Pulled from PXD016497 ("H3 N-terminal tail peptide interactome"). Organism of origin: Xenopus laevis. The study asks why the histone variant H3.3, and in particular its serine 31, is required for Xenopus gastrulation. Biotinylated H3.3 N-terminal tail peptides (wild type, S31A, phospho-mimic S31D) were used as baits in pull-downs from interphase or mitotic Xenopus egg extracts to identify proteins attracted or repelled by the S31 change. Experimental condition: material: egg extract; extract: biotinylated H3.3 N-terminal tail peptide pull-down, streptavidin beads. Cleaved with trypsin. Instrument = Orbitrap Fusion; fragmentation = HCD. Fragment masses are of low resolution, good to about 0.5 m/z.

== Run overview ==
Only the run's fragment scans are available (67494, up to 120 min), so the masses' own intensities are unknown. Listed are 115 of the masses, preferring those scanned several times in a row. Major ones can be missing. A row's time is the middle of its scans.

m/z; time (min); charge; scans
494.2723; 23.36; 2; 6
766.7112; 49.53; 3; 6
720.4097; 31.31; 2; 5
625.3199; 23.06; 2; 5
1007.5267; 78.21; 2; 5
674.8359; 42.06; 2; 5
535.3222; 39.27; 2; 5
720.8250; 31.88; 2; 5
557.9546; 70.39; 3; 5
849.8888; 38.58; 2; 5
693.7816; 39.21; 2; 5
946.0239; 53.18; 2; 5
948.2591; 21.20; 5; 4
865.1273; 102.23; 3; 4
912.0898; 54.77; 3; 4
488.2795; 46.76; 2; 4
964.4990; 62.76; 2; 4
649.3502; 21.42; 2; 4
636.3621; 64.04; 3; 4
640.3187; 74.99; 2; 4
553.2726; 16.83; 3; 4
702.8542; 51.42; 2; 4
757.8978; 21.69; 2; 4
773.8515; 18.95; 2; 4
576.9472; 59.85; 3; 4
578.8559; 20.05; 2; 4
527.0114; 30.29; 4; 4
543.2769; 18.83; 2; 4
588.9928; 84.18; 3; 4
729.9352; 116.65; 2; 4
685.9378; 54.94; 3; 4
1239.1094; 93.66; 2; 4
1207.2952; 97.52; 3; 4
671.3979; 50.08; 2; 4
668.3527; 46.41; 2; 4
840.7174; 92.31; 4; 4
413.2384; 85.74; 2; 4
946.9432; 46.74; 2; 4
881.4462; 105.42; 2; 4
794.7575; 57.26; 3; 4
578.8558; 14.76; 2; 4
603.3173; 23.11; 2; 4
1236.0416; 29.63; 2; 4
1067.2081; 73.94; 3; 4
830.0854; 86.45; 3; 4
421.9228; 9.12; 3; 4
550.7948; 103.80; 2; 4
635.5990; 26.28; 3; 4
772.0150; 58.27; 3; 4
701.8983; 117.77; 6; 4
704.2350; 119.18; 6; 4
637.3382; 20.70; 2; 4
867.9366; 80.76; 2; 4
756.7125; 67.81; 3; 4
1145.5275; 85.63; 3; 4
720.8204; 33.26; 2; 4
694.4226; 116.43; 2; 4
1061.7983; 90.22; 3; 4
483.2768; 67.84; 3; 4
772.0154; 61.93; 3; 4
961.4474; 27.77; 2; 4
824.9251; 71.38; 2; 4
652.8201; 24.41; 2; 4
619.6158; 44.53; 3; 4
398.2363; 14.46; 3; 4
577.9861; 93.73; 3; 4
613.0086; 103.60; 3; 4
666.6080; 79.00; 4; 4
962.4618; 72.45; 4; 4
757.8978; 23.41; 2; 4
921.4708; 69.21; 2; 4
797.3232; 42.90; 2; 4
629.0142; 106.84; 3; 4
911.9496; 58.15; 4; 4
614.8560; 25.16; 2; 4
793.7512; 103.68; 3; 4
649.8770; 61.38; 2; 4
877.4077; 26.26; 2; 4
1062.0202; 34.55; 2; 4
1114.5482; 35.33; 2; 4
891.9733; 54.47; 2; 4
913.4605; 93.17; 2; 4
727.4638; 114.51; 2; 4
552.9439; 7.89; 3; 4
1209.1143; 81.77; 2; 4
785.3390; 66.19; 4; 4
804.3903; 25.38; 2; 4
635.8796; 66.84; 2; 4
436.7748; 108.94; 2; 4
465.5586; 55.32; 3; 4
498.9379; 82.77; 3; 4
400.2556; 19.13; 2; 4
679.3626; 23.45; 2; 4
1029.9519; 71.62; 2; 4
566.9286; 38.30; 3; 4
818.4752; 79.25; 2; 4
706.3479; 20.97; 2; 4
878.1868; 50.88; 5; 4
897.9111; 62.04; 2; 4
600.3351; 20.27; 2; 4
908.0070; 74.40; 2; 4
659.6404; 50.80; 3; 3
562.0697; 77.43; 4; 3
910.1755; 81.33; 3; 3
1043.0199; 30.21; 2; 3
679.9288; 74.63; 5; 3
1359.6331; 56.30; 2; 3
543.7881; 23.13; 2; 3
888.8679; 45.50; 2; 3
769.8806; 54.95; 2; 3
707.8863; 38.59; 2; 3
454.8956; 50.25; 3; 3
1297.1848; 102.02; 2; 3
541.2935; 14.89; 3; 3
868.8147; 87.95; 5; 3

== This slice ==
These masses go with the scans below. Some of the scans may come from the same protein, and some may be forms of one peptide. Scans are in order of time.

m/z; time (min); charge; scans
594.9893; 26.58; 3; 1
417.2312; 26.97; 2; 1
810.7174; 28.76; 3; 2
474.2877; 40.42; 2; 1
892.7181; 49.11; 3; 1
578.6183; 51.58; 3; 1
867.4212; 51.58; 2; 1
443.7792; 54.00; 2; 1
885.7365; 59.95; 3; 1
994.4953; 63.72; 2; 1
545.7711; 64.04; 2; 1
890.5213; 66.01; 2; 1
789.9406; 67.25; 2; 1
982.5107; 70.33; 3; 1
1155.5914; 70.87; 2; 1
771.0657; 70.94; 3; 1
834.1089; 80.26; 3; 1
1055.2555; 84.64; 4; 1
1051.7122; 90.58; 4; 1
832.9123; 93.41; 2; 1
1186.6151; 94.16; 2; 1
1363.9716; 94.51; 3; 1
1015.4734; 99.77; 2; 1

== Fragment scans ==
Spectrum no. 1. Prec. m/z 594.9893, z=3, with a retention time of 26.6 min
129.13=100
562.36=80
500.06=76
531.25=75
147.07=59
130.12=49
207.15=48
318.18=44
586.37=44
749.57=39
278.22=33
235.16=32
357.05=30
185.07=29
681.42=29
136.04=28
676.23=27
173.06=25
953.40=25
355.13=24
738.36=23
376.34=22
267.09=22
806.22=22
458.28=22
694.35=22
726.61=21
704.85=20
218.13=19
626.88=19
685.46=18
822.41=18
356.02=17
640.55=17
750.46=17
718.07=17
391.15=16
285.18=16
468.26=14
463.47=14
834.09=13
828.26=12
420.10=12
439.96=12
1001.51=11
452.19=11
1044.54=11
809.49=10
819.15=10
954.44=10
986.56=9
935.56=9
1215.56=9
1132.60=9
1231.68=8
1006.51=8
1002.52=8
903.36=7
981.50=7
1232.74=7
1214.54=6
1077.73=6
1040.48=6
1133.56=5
Likeliest peptide: TAIHEVMEQGRVTIAK
Confidence: 95%
Interpreted peaks: 147.07 is y1, 218.13 is y2, 531.25 is y5, 1001.51 is y9, 1132.60 is y10, 1231.68 is y11, 749.57 is y13^2, 500.06 is y13^3, 806.22 is y14^2, 173.06 is b2, 626.88 is b11^2, 676.23 is b12^2, 819.15 is b15^2, 129.13 is y1-H2O, 1214.54 is y11-NH3, 718.07 is b13-H2O^2, 1002.52 is y9 isotope, 1133.56 is y10 isotope, 1232.74 is y11 isotope

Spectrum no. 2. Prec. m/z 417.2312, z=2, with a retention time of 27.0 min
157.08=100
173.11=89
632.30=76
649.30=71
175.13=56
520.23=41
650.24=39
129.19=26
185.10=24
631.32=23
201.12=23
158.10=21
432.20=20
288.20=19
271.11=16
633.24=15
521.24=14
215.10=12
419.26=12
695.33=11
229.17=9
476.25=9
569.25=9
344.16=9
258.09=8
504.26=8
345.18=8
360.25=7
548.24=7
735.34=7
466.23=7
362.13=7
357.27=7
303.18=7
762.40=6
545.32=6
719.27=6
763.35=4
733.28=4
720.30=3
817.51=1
Likeliest peptide: ALETMIR
Confidence: 99%
Interpreted peaks: 175.13 is y1, 288.20 is y2, 419.26 is y3, 520.23 is y4, 649.30 is y5, 762.40 is y6, 185.10 is b2, 271.11 is y2-NH3, 632.30 is y5-NH3, 157.08 is a2, 631.32 is y5-H2O or a6, 521.24 is y4 isotope, 633.24 is y5-NH3 isotope, 650.24 is y5 isotope

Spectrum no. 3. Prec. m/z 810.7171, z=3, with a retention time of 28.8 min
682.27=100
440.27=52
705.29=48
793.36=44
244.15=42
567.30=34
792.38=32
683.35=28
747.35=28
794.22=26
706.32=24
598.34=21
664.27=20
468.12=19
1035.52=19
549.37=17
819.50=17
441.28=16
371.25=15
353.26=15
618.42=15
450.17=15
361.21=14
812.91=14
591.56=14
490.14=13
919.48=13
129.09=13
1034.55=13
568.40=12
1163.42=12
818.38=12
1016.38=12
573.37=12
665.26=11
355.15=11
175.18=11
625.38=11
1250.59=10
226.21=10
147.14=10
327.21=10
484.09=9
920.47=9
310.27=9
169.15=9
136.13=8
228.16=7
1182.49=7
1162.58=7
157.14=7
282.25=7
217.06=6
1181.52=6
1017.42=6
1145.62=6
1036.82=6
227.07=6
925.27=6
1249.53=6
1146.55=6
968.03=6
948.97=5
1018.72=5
Likeliest peptide: TDKDLHDENLSQDTLSQESVR
Confidence: 99%
Interpreted peaks: 175.18 is y1, 361.21 is y3, 490.14 is y4, 618.42 is y5, 705.29 is y6, 353.26 is y6^2, 818.38 is y7, 919.48 is y8, 1034.55 is y9, 1162.58 is y10, 1249.53 is y11, 625.38 is y11^2, 682.27 is y12^2, 217.06 is b2, 573.37 is b5, 1181.52 is b10, 591.56 is b10^2, 1035.52 is b18^2, 157.14 is y1-H2O, 1145.62 is y10-NH3, 327.21 is b3-H2O, 1250.59 is b11-H2O, 706.32 is y6 isotope, 920.47 is y8 isotope

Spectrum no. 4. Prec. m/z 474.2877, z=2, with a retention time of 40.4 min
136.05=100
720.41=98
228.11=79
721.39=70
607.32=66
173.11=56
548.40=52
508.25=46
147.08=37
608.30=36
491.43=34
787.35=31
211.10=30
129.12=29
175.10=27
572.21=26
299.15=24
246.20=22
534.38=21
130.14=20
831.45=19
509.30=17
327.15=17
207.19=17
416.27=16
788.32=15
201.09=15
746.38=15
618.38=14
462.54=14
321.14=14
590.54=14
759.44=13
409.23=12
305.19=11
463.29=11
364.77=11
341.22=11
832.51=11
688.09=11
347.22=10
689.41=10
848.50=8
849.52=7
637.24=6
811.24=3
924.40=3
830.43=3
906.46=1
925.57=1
Likeliest peptide: VQIVGIYR
Confidence: 85%
Interpreted peaks: 175.10 is y1, 508.25 is y4, 607.32 is y5, 720.41 is y6, 848.50 is y7, 228.11 is b2, 341.22 is b3, 321.14 is y2-NH3, 830.43 is y7-H2O, 831.45 is y7-NH3, 211.10 is b2-NH3, 136.05 is imm Y, 509.30 is y4 isotope, 832.51 is y7-NH3 isotope

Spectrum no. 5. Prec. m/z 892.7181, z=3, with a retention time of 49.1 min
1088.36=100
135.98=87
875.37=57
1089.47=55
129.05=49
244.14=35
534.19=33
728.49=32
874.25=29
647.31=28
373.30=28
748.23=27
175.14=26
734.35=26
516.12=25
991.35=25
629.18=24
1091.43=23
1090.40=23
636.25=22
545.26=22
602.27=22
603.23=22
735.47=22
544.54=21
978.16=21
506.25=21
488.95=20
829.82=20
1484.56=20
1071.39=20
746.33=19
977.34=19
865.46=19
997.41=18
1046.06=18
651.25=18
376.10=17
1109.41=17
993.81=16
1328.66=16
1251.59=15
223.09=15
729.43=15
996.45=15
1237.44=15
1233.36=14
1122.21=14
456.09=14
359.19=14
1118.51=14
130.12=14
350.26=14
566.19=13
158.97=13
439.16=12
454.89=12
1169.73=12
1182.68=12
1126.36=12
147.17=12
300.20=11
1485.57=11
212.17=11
Likeliest peptide: IVHSVDYYNTCEYPNEDEMPTR via the M+1 peak
Confidence: 99%
Interpreted peaks: 175.14 is y1, 373.30 is y3, 748.23 is y6, 439.16 is y7^2, 991.35 is y8, 1088.36 is y9, 350.26 is b3, 651.25 is b6, 977.34 is b8, 1091.43 is b9, 1071.39 is y9-NH3, 135.98 is imm Y, 1089.47 is y9 isotope

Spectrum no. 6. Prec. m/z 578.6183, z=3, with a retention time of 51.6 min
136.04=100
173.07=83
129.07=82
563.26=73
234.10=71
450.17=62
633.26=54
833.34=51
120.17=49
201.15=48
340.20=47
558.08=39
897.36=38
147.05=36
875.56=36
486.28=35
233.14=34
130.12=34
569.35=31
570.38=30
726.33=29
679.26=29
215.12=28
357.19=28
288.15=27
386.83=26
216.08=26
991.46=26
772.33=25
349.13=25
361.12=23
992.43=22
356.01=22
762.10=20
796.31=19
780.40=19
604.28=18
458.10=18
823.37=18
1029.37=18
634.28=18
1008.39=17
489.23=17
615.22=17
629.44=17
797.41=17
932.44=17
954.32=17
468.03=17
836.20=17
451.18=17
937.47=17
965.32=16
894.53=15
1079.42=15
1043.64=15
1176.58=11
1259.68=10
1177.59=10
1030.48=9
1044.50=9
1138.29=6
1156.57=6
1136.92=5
Likeliest peptide: KEVEFFNNYLTDSK
Confidence: 99%
Interpreted peaks: 147.05 is y1, 234.10 is y2, 349.13 is y3, 450.17 is y4, 563.26 is y5, 726.33 is y6, 954.32 is y8, 357.19 is b3, 486.28 is b4, 633.26 is b5, 780.40 is b6, 894.53 is b7, 1008.39 is b8, 129.07 is y1-H2O, 823.37 is y7-NH3, 615.22 is b5-H2O, 120.17 is imm F, 136.04 is imm Y, 451.18 is y4 isotope, 634.28 is b5 isotope

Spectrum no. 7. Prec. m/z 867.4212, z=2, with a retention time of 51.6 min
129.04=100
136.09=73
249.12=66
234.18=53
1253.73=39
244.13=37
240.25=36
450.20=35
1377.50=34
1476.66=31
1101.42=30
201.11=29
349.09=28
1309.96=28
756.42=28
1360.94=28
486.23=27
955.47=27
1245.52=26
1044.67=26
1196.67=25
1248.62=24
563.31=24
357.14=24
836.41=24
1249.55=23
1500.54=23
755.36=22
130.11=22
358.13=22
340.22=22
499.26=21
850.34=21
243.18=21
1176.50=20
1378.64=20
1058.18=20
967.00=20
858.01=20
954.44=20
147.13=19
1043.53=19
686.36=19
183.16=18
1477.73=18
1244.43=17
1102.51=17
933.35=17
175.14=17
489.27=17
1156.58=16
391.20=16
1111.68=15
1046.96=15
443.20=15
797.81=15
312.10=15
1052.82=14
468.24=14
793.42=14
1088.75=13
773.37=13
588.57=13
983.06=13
The same neutral mass as scan 6, in a different charge state and at about the same time. Recurring here: scan 6's b3, b4, y1, y2, y3, y4, y5 and y8.
Likeliest peptide: KEVEFFNNYLTDSK
Confidence: 99%
Interpreted peaks: 147.13 is y1, 234.18 is y2, 349.09 is y3, 450.20 is y4, 563.31 is y5, 954.44 is y8, 1101.42 is y9, 1248.62 is y10, 1377.50 is y11, 1476.66 is y12, 357.14 is b3, 486.23 is b4, 1500.54 is b12, 129.04 is y1-H2O, 240.25 is b2-H2O, 340.22 is b3-NH3, 468.24 is b4-H2O, 136.09 is imm Y, 1102.51 is y9 isotope, 1249.55 is y10 isotope, 1378.64 is y11 isotope, 1477.73 is y12 isotope

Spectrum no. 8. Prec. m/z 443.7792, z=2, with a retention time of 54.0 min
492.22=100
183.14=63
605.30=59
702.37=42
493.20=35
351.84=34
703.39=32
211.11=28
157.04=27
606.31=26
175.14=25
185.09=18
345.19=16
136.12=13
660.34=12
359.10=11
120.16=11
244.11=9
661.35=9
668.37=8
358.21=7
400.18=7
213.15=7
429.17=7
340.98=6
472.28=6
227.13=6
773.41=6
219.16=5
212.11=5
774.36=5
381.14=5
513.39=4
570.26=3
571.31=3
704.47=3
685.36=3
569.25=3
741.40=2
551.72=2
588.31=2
Likeliest peptide: LAPLFAVR
Confidence: 99%
Interpreted peaks: 175.14 is y1, 345.19 is y3, 492.22 is y4, 605.30 is y5, 702.37 is y6, 351.84 is y6^2, 773.41 is y7, 185.09 is b2, 588.31 is y5-NH3, 685.36 is y6-NH3, 157.04 is y1-H2O or a2, 120.16 is imm F, 493.20 is y4 isotope, 606.31 is y5 isotope

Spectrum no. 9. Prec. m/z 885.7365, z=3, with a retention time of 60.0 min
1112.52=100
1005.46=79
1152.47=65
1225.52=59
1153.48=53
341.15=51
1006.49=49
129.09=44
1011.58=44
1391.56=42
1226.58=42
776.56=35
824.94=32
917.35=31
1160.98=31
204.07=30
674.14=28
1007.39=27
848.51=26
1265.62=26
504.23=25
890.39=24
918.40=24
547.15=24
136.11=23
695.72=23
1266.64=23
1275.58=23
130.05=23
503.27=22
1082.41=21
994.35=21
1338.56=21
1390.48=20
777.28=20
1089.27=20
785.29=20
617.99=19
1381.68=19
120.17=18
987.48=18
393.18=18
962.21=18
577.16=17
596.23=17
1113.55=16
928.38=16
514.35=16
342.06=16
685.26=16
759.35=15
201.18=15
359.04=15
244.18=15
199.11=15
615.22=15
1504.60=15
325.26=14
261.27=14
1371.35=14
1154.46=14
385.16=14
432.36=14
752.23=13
Likeliest peptide: EAQREYLDFLDDDQDQGLYHGK
Confidence: 99%
Interpreted peaks: 204.07 is y2, 341.15 is y3, 504.23 is y4, 917.35 is y8, 1275.58 is y11, 1390.48 is y12, 695.72 is y12^2, 752.23 is y13^2, 776.56 is y19^3, 201.18 is b2, 777.28 is b6, 890.39 is b7, 1005.46 is b8, 503.27 is b8^2, 1152.47 is b9, 1265.62 is b10, 129.09 is y1-H2O, 785.29 is y7-NH3, 596.23 is b5-H2O, 759.35 is b6-H2O, 987.48 is b8-H2O, 120.17 is imm F, 136.11 is imm Y, 1006.49 is b8 isotope, 1153.48 is b9 isotope, 1266.64 is b10 isotope

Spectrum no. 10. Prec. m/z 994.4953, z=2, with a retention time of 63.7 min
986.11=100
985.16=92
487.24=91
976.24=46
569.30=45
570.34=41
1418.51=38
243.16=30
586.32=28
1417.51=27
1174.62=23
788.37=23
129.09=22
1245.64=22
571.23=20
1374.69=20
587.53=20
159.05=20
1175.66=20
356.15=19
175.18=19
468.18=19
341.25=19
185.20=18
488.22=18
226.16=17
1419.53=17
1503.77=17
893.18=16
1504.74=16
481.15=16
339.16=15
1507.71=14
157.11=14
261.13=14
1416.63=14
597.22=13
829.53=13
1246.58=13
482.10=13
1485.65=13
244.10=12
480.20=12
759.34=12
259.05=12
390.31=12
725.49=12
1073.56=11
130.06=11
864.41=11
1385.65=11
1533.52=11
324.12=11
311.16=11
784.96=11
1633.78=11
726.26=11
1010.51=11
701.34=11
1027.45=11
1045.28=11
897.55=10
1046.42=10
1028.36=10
Likeliest peptide: QNLEEEATIMKDVPGWK
Confidence: 99%
Interpreted peaks: 390.31 is y3, 487.24 is y4, 586.32 is y5, 701.34 is y6, 829.53 is y7, 1073.56 is y9, 1174.62 is y10, 1245.64 is y11, 1374.69 is y12, 1503.77 is y13, 243.16 is b2, 356.15 is b3, 129.09 is y1-H2O, 569.30 is y5-NH3, 226.16 is b2-NH3, 339.16 is b3-NH3, 468.18 is b4-NH3, 597.22 is b5-NH3, 1010.51 is b9-H2O, 1385.65 is b12-NH3, 985.16 is prec-H2O^2, 159.05 is imm W, 488.22 is y4 isotope, 1175.66 is y10 isotope, 1246.58 is y11 isotope, 1504.74 is y13 isotope

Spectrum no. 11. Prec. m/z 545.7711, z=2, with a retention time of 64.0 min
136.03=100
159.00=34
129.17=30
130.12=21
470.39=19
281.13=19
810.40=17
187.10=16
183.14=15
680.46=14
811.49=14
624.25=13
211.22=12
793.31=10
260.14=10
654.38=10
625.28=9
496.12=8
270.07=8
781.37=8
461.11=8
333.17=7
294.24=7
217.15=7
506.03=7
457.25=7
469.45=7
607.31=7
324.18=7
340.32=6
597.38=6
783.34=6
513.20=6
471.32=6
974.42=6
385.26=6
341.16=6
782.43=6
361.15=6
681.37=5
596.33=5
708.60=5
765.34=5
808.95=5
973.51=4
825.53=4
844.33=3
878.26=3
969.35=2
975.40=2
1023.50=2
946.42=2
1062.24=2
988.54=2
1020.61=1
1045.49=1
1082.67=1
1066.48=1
Likeliest peptide: KYGFQWYV
Confidence: 75%
Interpreted peaks: 281.13 is y2, 496.12 is b4, 624.25 is b5, 810.40 is b6, 973.51 is b7, 781.37 is y6-H2O, 607.31 is b5-NH3, 793.31 is b6-NH3, 596.33 is a5, 136.03 is imm Y, 159.00 is imm W

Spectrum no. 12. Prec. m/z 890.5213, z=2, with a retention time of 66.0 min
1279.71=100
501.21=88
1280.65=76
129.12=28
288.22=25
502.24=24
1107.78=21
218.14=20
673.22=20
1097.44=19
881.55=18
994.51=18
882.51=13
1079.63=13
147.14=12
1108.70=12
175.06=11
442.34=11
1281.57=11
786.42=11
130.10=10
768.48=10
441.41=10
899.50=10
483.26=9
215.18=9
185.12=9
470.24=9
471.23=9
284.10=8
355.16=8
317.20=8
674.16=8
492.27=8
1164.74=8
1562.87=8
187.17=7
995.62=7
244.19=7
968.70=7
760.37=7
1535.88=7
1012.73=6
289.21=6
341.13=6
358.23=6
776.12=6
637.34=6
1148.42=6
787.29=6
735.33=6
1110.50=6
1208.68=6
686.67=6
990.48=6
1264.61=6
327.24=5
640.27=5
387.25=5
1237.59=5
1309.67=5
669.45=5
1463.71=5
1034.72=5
Likeliest peptide: IRGDINVLLIGDPSVAK
Confidence: 99%
Interpreted peaks: 147.14 is y1, 218.14 is y2, 317.20 is y3, 501.21 is y5, 673.22 is y7, 786.42 is y8, 899.50 is y9, 1012.73 is y10, 327.24 is b3, 442.34 is b4, 669.45 is b6, 768.48 is b7, 994.51 is b9, 1107.78 is b10, 1164.74 is b11, 1279.71 is b12, 1463.71 is b14, 1562.87 is b15, 129.12 is y1-H2O, 387.25 is y4-NH3, 483.26 is y5-H2O, 1208.68 is y12-NH3, 441.41 is b8^2 or y9-H2O^2, 502.24 is y5 isotope, 674.16 is y7 isotope, 787.29 is y8 isotope, 1108.70 is b10 isotope, 1280.65 is b12 isotope

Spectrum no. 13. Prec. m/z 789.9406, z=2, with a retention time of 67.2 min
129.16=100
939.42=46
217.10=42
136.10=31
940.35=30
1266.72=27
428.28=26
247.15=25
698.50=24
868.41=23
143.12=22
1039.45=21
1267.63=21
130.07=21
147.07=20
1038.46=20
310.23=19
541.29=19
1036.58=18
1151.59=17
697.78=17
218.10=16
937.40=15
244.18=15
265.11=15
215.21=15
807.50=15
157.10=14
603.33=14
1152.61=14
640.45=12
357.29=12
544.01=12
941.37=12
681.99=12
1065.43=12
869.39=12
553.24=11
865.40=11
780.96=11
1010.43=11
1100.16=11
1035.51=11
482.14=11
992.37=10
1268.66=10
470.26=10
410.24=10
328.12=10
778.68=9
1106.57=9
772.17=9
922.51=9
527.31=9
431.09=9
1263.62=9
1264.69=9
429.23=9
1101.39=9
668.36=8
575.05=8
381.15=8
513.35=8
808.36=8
Likeliest peptide: ALKDLVASIDATYAK
Confidence: 99%
Interpreted peaks: 147.07 is y1, 218.10 is y2, 381.15 is y3, 482.14 is y4, 553.24 is y5, 668.36 is y6, 868.41 is y8, 939.42 is y9, 470.26 is y9^2, 1038.46 is y10, 1151.59 is y11, 1266.72 is y12, 428.28 is b4, 541.29 is b5, 640.45 is b6, 129.16 is y1-H2O, 410.24 is b4-H2O, 157.10 is a2, 513.35 is a5, 780.96 is prec-H2O^2, 136.10 is imm Y, 429.23 is b4 isotope, 869.39 is y8 isotope, 940.35 is y9 isotope, 1152.61 is y11 isotope, 1267.63 is y12 isotope

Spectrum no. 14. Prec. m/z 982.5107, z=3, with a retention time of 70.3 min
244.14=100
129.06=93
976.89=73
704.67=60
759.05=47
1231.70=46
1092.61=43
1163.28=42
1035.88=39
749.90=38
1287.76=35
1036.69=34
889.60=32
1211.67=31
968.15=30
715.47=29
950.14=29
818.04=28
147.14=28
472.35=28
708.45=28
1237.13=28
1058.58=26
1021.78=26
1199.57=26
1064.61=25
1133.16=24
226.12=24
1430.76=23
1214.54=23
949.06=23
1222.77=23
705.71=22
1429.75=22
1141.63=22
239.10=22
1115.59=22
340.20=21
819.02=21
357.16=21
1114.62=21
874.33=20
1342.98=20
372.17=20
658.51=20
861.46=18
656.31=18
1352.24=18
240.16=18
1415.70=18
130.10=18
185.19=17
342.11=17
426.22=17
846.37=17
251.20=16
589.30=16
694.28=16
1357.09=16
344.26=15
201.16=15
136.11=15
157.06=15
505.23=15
Likeliest peptide: VGESTFHTDRWVTPTLNELYNLKPK
Confidence: 99%
Interpreted peaks: 147.14 is y1, 244.14 is y2, 372.17 is y3, 1231.70 is y10, 1429.75 is y12, 715.47 is y12^2, 1163.28 is y19^2, 1237.13 is y20^2, 157.06 is b2, 1415.70 is b12, 708.45 is b12^2, 759.05 is b13^2, 1035.88 is b18^2, 1092.61 is b19^2, 226.12 is y2-H2O, 749.90 is b13-H2O^2, 129.06 is a2 or y1-H2O, 976.89 is prec-H2O^3, 136.11 is imm Y, 1430.76 is y12 isotope

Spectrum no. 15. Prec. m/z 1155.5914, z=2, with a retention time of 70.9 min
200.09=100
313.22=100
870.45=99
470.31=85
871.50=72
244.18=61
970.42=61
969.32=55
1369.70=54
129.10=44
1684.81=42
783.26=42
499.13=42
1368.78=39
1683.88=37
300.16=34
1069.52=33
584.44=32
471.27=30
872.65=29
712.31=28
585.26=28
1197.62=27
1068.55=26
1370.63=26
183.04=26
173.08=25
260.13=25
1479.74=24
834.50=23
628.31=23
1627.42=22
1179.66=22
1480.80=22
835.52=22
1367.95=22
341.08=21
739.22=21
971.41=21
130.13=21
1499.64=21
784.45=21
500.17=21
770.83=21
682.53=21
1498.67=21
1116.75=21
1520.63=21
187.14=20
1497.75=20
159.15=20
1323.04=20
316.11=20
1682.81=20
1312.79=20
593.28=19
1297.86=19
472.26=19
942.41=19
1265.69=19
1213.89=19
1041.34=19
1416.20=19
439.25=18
Likeliest peptide: AQLWEGEQGDQVVSAQNPILK
Confidence: 99%
Interpreted peaks: 260.13 is y2, 470.31 is y4, 584.44 is y5, 712.31 is y6, 783.26 is y7, 870.45 is y8, 969.32 is y9, 1068.55 is y10, 1368.78 is y13, 1682.81 is y16, 200.09 is b2, 313.22 is b3, 499.13 is b4, 628.31 is b5, 942.41 is b8, 129.10 is y1-H2O, 1179.66 is y11-NH3, 1479.74 is y14-NH3, 183.04 is b2-NH3, 1499.64 is a14, 159.15 is imm W, 784.45 is y7 isotope, 1480.80 is y14-NH3 isotope

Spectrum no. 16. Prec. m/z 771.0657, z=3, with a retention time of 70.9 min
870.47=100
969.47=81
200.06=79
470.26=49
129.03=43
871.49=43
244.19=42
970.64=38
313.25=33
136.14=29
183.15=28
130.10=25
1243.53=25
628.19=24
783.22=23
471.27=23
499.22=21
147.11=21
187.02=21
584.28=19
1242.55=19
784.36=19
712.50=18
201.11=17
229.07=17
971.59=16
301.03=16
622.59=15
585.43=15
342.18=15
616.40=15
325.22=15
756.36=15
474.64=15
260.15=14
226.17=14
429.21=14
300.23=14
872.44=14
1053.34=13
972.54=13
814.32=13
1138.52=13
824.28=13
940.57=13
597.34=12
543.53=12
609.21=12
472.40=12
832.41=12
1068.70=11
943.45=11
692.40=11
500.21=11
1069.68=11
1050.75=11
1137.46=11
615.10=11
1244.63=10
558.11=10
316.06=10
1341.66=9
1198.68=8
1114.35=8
Likeliest peptide: AQLWEGEQGDQVVSAQNPILK via the M+1 peak
Confidence: 99%
Interpreted peaks: 147.11 is y1, 260.15 is y2, 470.26 is y4, 584.28 is y5, 712.50 is y6, 783.22 is y7, 870.47 is y8, 1068.70 is y10, 200.06 is b2, 313.25 is b3, 499.22 is b4, 628.19 is b5, 814.32 is b7, 1114.35 is b10, 558.11 is b10^2, 1242.55 is b11, 1341.66 is b12, 129.03 is y1-H2O, 969.47 is y9 or b18^2, 871.49 is y8 isotope

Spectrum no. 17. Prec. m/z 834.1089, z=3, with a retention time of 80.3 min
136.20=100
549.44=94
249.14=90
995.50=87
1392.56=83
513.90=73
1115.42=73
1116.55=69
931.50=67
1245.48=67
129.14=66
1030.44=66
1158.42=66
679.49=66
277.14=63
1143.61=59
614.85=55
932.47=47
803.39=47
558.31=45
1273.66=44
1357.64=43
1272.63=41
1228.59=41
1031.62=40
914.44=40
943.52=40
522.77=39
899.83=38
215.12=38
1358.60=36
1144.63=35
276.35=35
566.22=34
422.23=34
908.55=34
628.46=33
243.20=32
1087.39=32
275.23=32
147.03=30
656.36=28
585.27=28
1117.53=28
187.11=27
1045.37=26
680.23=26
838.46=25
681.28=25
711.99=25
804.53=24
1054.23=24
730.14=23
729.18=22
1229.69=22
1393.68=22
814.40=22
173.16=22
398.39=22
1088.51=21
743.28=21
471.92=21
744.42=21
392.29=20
Likeliest peptide: TIERQDAETALELVQFAYFKK
Confidence: 99%
Interpreted peaks: 147.03 is y1, 275.23 is y2, 422.23 is y3, 585.27 is y4, 656.36 is y5, 803.39 is y6, 931.50 is y7, 1030.44 is y8, 1143.61 is y9, 1272.63 is y10, 729.18 is y12^2, 215.12 is b2, 743.28 is b6, 814.40 is b7, 943.52 is b8, 522.77 is b9^2, 1115.42 is b10, 558.31 is b10^2, 1228.59 is b11, 614.85 is b11^2, 1357.64 is b12, 679.49 is b12^2, 187.11 is a2, 136.20 is imm Y, 804.53 is y6 isotope, 932.47 is y7 isotope, 1031.62 is y8 isotope, 1144.63 is y9 isotope, 1229.69 is b11 isotope, 1358.60 is b12 isotope

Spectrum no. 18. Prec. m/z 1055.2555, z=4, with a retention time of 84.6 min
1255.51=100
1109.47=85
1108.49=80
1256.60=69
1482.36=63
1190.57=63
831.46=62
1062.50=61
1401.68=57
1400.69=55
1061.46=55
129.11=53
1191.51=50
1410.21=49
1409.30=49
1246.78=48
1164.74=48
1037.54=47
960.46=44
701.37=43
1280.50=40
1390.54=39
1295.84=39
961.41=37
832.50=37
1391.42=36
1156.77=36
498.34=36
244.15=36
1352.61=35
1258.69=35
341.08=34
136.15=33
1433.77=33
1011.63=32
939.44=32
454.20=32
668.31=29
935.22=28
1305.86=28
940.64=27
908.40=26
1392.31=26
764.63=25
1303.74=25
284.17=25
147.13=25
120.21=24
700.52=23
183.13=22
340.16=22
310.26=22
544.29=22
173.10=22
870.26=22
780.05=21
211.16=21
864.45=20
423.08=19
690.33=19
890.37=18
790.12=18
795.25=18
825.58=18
Likeliest peptide: KYSDLTSLEAFPSSSIYPTKDEENNPLETEYGLSTYK via the M+1 peak
Confidence: 75%
Runners-up: KYSDLTSLEAFPSSSIYPTKDEENN(+0.98)PLETEYGLSTYK (prob. 5%)
Interpreted peaks under the best match: 147.13 is y1, 310.26 is y2, 498.34 is y4, 668.31 is y6, 831.46 is y7, 960.46 is y8, 1061.46 is y9, 1190.57 is y10, 1400.69 is y12, 1164.74 is y20^2, 1280.50 is y34^3, 795.25 is b7, 908.40 is b8, 1037.54 is b9, 1255.51 is b11, 1409.30 is b25^2, 129.11 is y1-H2O, 690.33 is b6-H2O, 890.37 is b8-H2O, 1108.49 is b10 or b20^2, 1352.61 is b12 or b24^2, 120.21 is imm F, 136.15 is imm Y, 832.50 is y7 isotope, 1191.51 is y10 isotope, 1256.60 is b11 isotope, 1401.68 is y12 isotope

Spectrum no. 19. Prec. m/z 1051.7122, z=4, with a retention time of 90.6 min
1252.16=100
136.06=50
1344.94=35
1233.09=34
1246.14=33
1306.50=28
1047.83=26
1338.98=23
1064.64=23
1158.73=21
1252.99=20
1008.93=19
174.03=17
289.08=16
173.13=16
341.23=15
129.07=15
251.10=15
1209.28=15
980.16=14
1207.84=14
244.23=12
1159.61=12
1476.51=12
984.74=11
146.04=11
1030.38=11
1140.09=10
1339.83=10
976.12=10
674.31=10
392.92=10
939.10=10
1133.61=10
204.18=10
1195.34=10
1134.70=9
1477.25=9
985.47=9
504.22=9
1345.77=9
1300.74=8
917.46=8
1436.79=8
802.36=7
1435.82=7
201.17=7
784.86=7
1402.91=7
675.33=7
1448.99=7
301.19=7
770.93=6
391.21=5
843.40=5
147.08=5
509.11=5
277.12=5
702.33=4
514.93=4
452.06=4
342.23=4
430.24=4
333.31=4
Relative to scan 9, the neutral mass is about 1548.63 Da heavier. Shared peaks include scan 9's y2, y3, y4 and y8.
Likeliest peptide: (+42.01)-MDYGGGFEDHELREAQREYLDFLDDDQDQGLYHGK
Confidence: 90%
Interpreted peaks: 204.18 is y2, 341.23 is y3, 504.22 is y4, 674.31 is y6, 802.36 is y7, 917.46 is y8, 174.03 is b1, 289.08 is b2, 452.06 is b3, 509.11 is b4, 129.07 is y1-H2O, 146.04 is a1, 1008.93 is b17-NH3^2 or b17-H2O^2, 136.06 is imm Y

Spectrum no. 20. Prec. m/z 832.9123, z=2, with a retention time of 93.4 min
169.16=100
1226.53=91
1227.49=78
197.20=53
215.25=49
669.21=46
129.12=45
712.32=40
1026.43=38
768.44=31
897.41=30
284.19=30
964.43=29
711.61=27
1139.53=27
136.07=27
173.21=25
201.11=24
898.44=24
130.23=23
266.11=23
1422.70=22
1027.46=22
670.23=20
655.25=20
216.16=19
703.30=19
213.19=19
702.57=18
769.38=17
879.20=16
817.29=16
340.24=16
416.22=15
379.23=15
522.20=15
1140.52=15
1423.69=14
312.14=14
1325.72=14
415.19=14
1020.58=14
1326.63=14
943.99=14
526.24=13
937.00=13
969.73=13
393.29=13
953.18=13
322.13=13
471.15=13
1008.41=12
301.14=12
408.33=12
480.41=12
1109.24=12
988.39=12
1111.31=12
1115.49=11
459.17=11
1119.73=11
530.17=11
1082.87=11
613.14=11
Likeliest peptide: ELPVSLEEVFNGCTK
Confidence: 99%
Interpreted peaks: 408.33 is y4, 522.20 is y5, 669.21 is y6, 897.41 is y8, 1026.43 is y9, 1139.53 is y10, 1226.53 is y11, 1325.72 is y12, 1422.70 is y13, 712.32 is y13^2, 340.24 is b3, 526.24 is b5, 129.12 is y1-H2O, 1008.41 is y9-H2O, 322.13 is b3-H2O, 215.25 is a2, 312.14 is a3, 768.44 is y7 or b7, 670.23 is y6 isotope, 1027.46 is y9 isotope, 1140.52 is y10 isotope, 1227.49 is y11 isotope, 1326.63 is y12 isotope, 1423.69 is y13 isotope

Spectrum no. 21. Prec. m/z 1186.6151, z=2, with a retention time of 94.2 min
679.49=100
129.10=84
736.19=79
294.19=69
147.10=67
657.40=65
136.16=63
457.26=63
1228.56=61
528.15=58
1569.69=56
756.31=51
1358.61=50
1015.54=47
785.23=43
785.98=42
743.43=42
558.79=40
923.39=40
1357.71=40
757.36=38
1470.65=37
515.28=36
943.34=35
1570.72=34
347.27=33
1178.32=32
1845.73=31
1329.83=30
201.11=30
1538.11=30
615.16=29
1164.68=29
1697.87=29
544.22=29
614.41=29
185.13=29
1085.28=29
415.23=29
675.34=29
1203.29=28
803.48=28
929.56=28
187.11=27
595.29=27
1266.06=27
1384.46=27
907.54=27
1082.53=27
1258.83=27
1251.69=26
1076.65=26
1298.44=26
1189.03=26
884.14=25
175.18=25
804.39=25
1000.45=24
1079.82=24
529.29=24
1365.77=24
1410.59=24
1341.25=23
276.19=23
Relative to scan 17, this peptide measures about 128.09 Da lighter. Recurring here: scan 17's b6, b8, b11, b12, b12^2 and y1. Moved by the same mass: that scan's y3 to 294.19 (y2 here), y4 to 457.26 (y3 here), y5 to 528.15 (y4 here), y6 to 675.34 (y5 here), y7 to 803.48 (y6 here).
Likeliest peptide: TIERQDAETALELVQFAYFK
Confidence: 99%
Interpreted peaks: 147.10 is y1, 294.19 is y2, 457.26 is y3, 528.15 is y4, 675.34 is y5, 803.48 is y6, 1015.54 is y8, 1079.82 is y18^2, 743.43 is b6, 943.34 is b8, 1228.56 is b11, 1357.71 is b12, 679.49 is b12^2, 1470.65 is b13, 736.19 is b13^2, 1569.69 is b14, 1697.87 is b15, 129.10 is y1-H2O, 276.19 is y2-H2O, 657.40 is y5-H2O, 187.11 is a2, 136.16 is imm Y, 529.29 is y4 isotope, 1570.72 is b14 isotope

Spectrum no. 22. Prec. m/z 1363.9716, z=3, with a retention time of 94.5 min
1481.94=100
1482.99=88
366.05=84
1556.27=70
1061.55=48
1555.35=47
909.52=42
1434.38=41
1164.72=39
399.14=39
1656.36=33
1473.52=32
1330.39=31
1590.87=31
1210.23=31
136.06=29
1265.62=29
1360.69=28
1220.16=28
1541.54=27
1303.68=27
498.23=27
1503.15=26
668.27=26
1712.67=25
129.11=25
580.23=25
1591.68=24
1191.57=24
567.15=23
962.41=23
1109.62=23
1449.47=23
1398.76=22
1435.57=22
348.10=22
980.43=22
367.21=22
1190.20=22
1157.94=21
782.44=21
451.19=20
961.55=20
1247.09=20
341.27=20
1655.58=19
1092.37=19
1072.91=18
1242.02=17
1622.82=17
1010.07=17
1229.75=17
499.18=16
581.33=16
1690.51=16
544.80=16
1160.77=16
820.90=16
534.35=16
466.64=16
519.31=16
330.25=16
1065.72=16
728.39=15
Likeliest peptide: YSDLTSLEAFPSSSIYPTKDEENNPLETEYGLSTYK via the M+1 peak
Confidence: 85%
Interpreted peaks: 498.23 is y4, 668.27 is y6, 1061.55 is y9, 1303.68 is y11, 1065.72 is y18^2, 1164.72 is y20^2, 1481.94 is y26^2, 1555.35 is y27^2, 1590.87 is y28^2, 1655.58 is y29^2, 1242.02 is y33^3, 366.05 is b3, 580.23 is b5, 909.52 is b8, 1398.76 is b13, 129.11 is y1-H2O, 348.10 is b3-H2O, 962.41 is b9-H2O, 1109.62 is b10-H2O, 1556.27 is b28-H2O^2, 451.19 is a4, 980.43 is b9 or b18^2, 136.06 is imm Y, 367.21 is b3 isotope

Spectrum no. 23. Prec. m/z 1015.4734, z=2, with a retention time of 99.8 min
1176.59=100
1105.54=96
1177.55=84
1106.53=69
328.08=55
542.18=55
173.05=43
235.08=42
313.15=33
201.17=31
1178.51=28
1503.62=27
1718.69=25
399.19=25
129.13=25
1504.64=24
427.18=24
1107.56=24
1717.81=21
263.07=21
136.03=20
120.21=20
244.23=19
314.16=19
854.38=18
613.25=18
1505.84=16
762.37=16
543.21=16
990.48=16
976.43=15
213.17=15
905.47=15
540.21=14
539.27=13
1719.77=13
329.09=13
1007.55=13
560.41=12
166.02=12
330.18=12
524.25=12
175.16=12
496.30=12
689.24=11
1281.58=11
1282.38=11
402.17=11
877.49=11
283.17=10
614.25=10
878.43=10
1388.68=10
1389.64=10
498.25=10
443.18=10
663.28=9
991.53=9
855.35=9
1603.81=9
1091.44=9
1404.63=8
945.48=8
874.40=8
Likeliest peptide: SIIEYRDLDAPDDVDFF
Confidence: 99%
Interpreted peaks: 166.02 is y1, 313.15 is y2, 854.38 is y7, 201.17 is b2, 314.16 is b3, 443.18 is b4, 762.37 is b6, 877.49 is b7, 990.48 is b8, 1105.54 is b9, 1176.59 is b10, 1388.68 is b12, 1503.62 is b13, 1717.81 is b15, 173.05 is a2, 120.21 is imm F, 136.03 is imm Y, 855.35 is y7 isotope, 991.53 is b8 isotope, 1106.53 is b9 isotope, 1177.55 is b10 isotope, 1389.64 is b12 isotope, 1504.64 is b13 isotope, 1718.69 is b15 isotope

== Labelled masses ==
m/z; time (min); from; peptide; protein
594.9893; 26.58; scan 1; TAIHEVMEQGRVTIAK; mmcm3 (or a close relative)
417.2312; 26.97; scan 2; ALETMIR; mmcm3
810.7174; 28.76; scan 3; TDKDLHDENLSQDTLSQESVR; mmcm3
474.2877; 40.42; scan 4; VQIVGIYR; mmcm3
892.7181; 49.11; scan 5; IVHSVDYYNTCEYPNEDEMPTR via the M+1 peak; srrt-b (or a close relative)
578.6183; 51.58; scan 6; KEVEFFNNYLTDSK; srrt-b
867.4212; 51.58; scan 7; KEVEFFNNYLTDSK; srrt-b
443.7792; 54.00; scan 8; LAPLFAVR; srrt-b (or a close relative)
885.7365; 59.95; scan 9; EAQREYLDFLDDDQDQGLYHGK; mmcm3
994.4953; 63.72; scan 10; QNLEEEATIMKDVPGWK; ndufa13.L
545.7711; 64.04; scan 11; KYGFQWYV (uncertain); ndufa13.L, if the peptide is right
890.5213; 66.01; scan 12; IRGDINVLLIGDPSVAK; mmcm3 (or a close relative)
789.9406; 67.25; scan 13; ALKDLVASIDATYAK; mmcm3
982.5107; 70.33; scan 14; VGESTFHTDRWVTPTLNELYNLKPK; ndufa13.L
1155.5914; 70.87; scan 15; AQLWEGEQGDQVVSAQNPILK; srrt-b
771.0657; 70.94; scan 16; AQLWEGEQGDQVVSAQNPILK via the M+1 peak; srrt-b
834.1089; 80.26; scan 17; TIERQDAETALELVQFAYFKK; mmcm3
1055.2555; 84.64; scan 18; KYSDLTSLEAFPSSSIYPTKDEENNPLETEYGLSTYK via the M+1 peak (uncertain); mmcm3, if the peptide is right
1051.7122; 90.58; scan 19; (+42.01)-MDYGGGFEDHELREAQREYLDFLDDDQDQGLYHGK; mmcm3
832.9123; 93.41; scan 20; ELPVSLEEVFNGCTK; J domain-containing protein (A0A974DFX5)
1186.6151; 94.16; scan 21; TIERQDAETALELVQFAYFK; mmcm3
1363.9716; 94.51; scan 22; YSDLTSLEAFPSSSIYPTKDEENNPLETEYGLSTYK via the M+1 peak; mmcm3
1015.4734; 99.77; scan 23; SIIEYRDLDAPDDVDFF; srrt-b (or a close relative)

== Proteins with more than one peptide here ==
- Scans 1, 2, 3, 4, 9, 12, 13, 17, 19, 21 and 22: 11 peptides of Maternal DNA replication licensing factor mcm3 (mmcm3, P49739). These scans cover residues 1-35, 79-93, 159-194, 235-242, 335-351, 420-435, 617-623, 636-656 and 665-685 of its 807 residues. 2 of the peptides could also come from a close relative. Scan 18 may belong here too.
- Scans 5, 6, 7, 8, 15, 16 and 23: 5 peptides of Serrate RNA effector molecule homolog B (srrt-b, Q6INH5). These scans cover residues 519-539, 598-619, 650-657, 725-738 and 828-844 of its 844 residues. 3 of the peptides could also come from a close relative.
- Scans 10 and 14: 2 peptides of NADH dehydrogenase [ubiquinone] 1 alpha subcomplex subunit 13 (ndufa13.L, Q66KN4). These scans cover residues 89-130 of its 144 residues. Scan 11 may belong here too.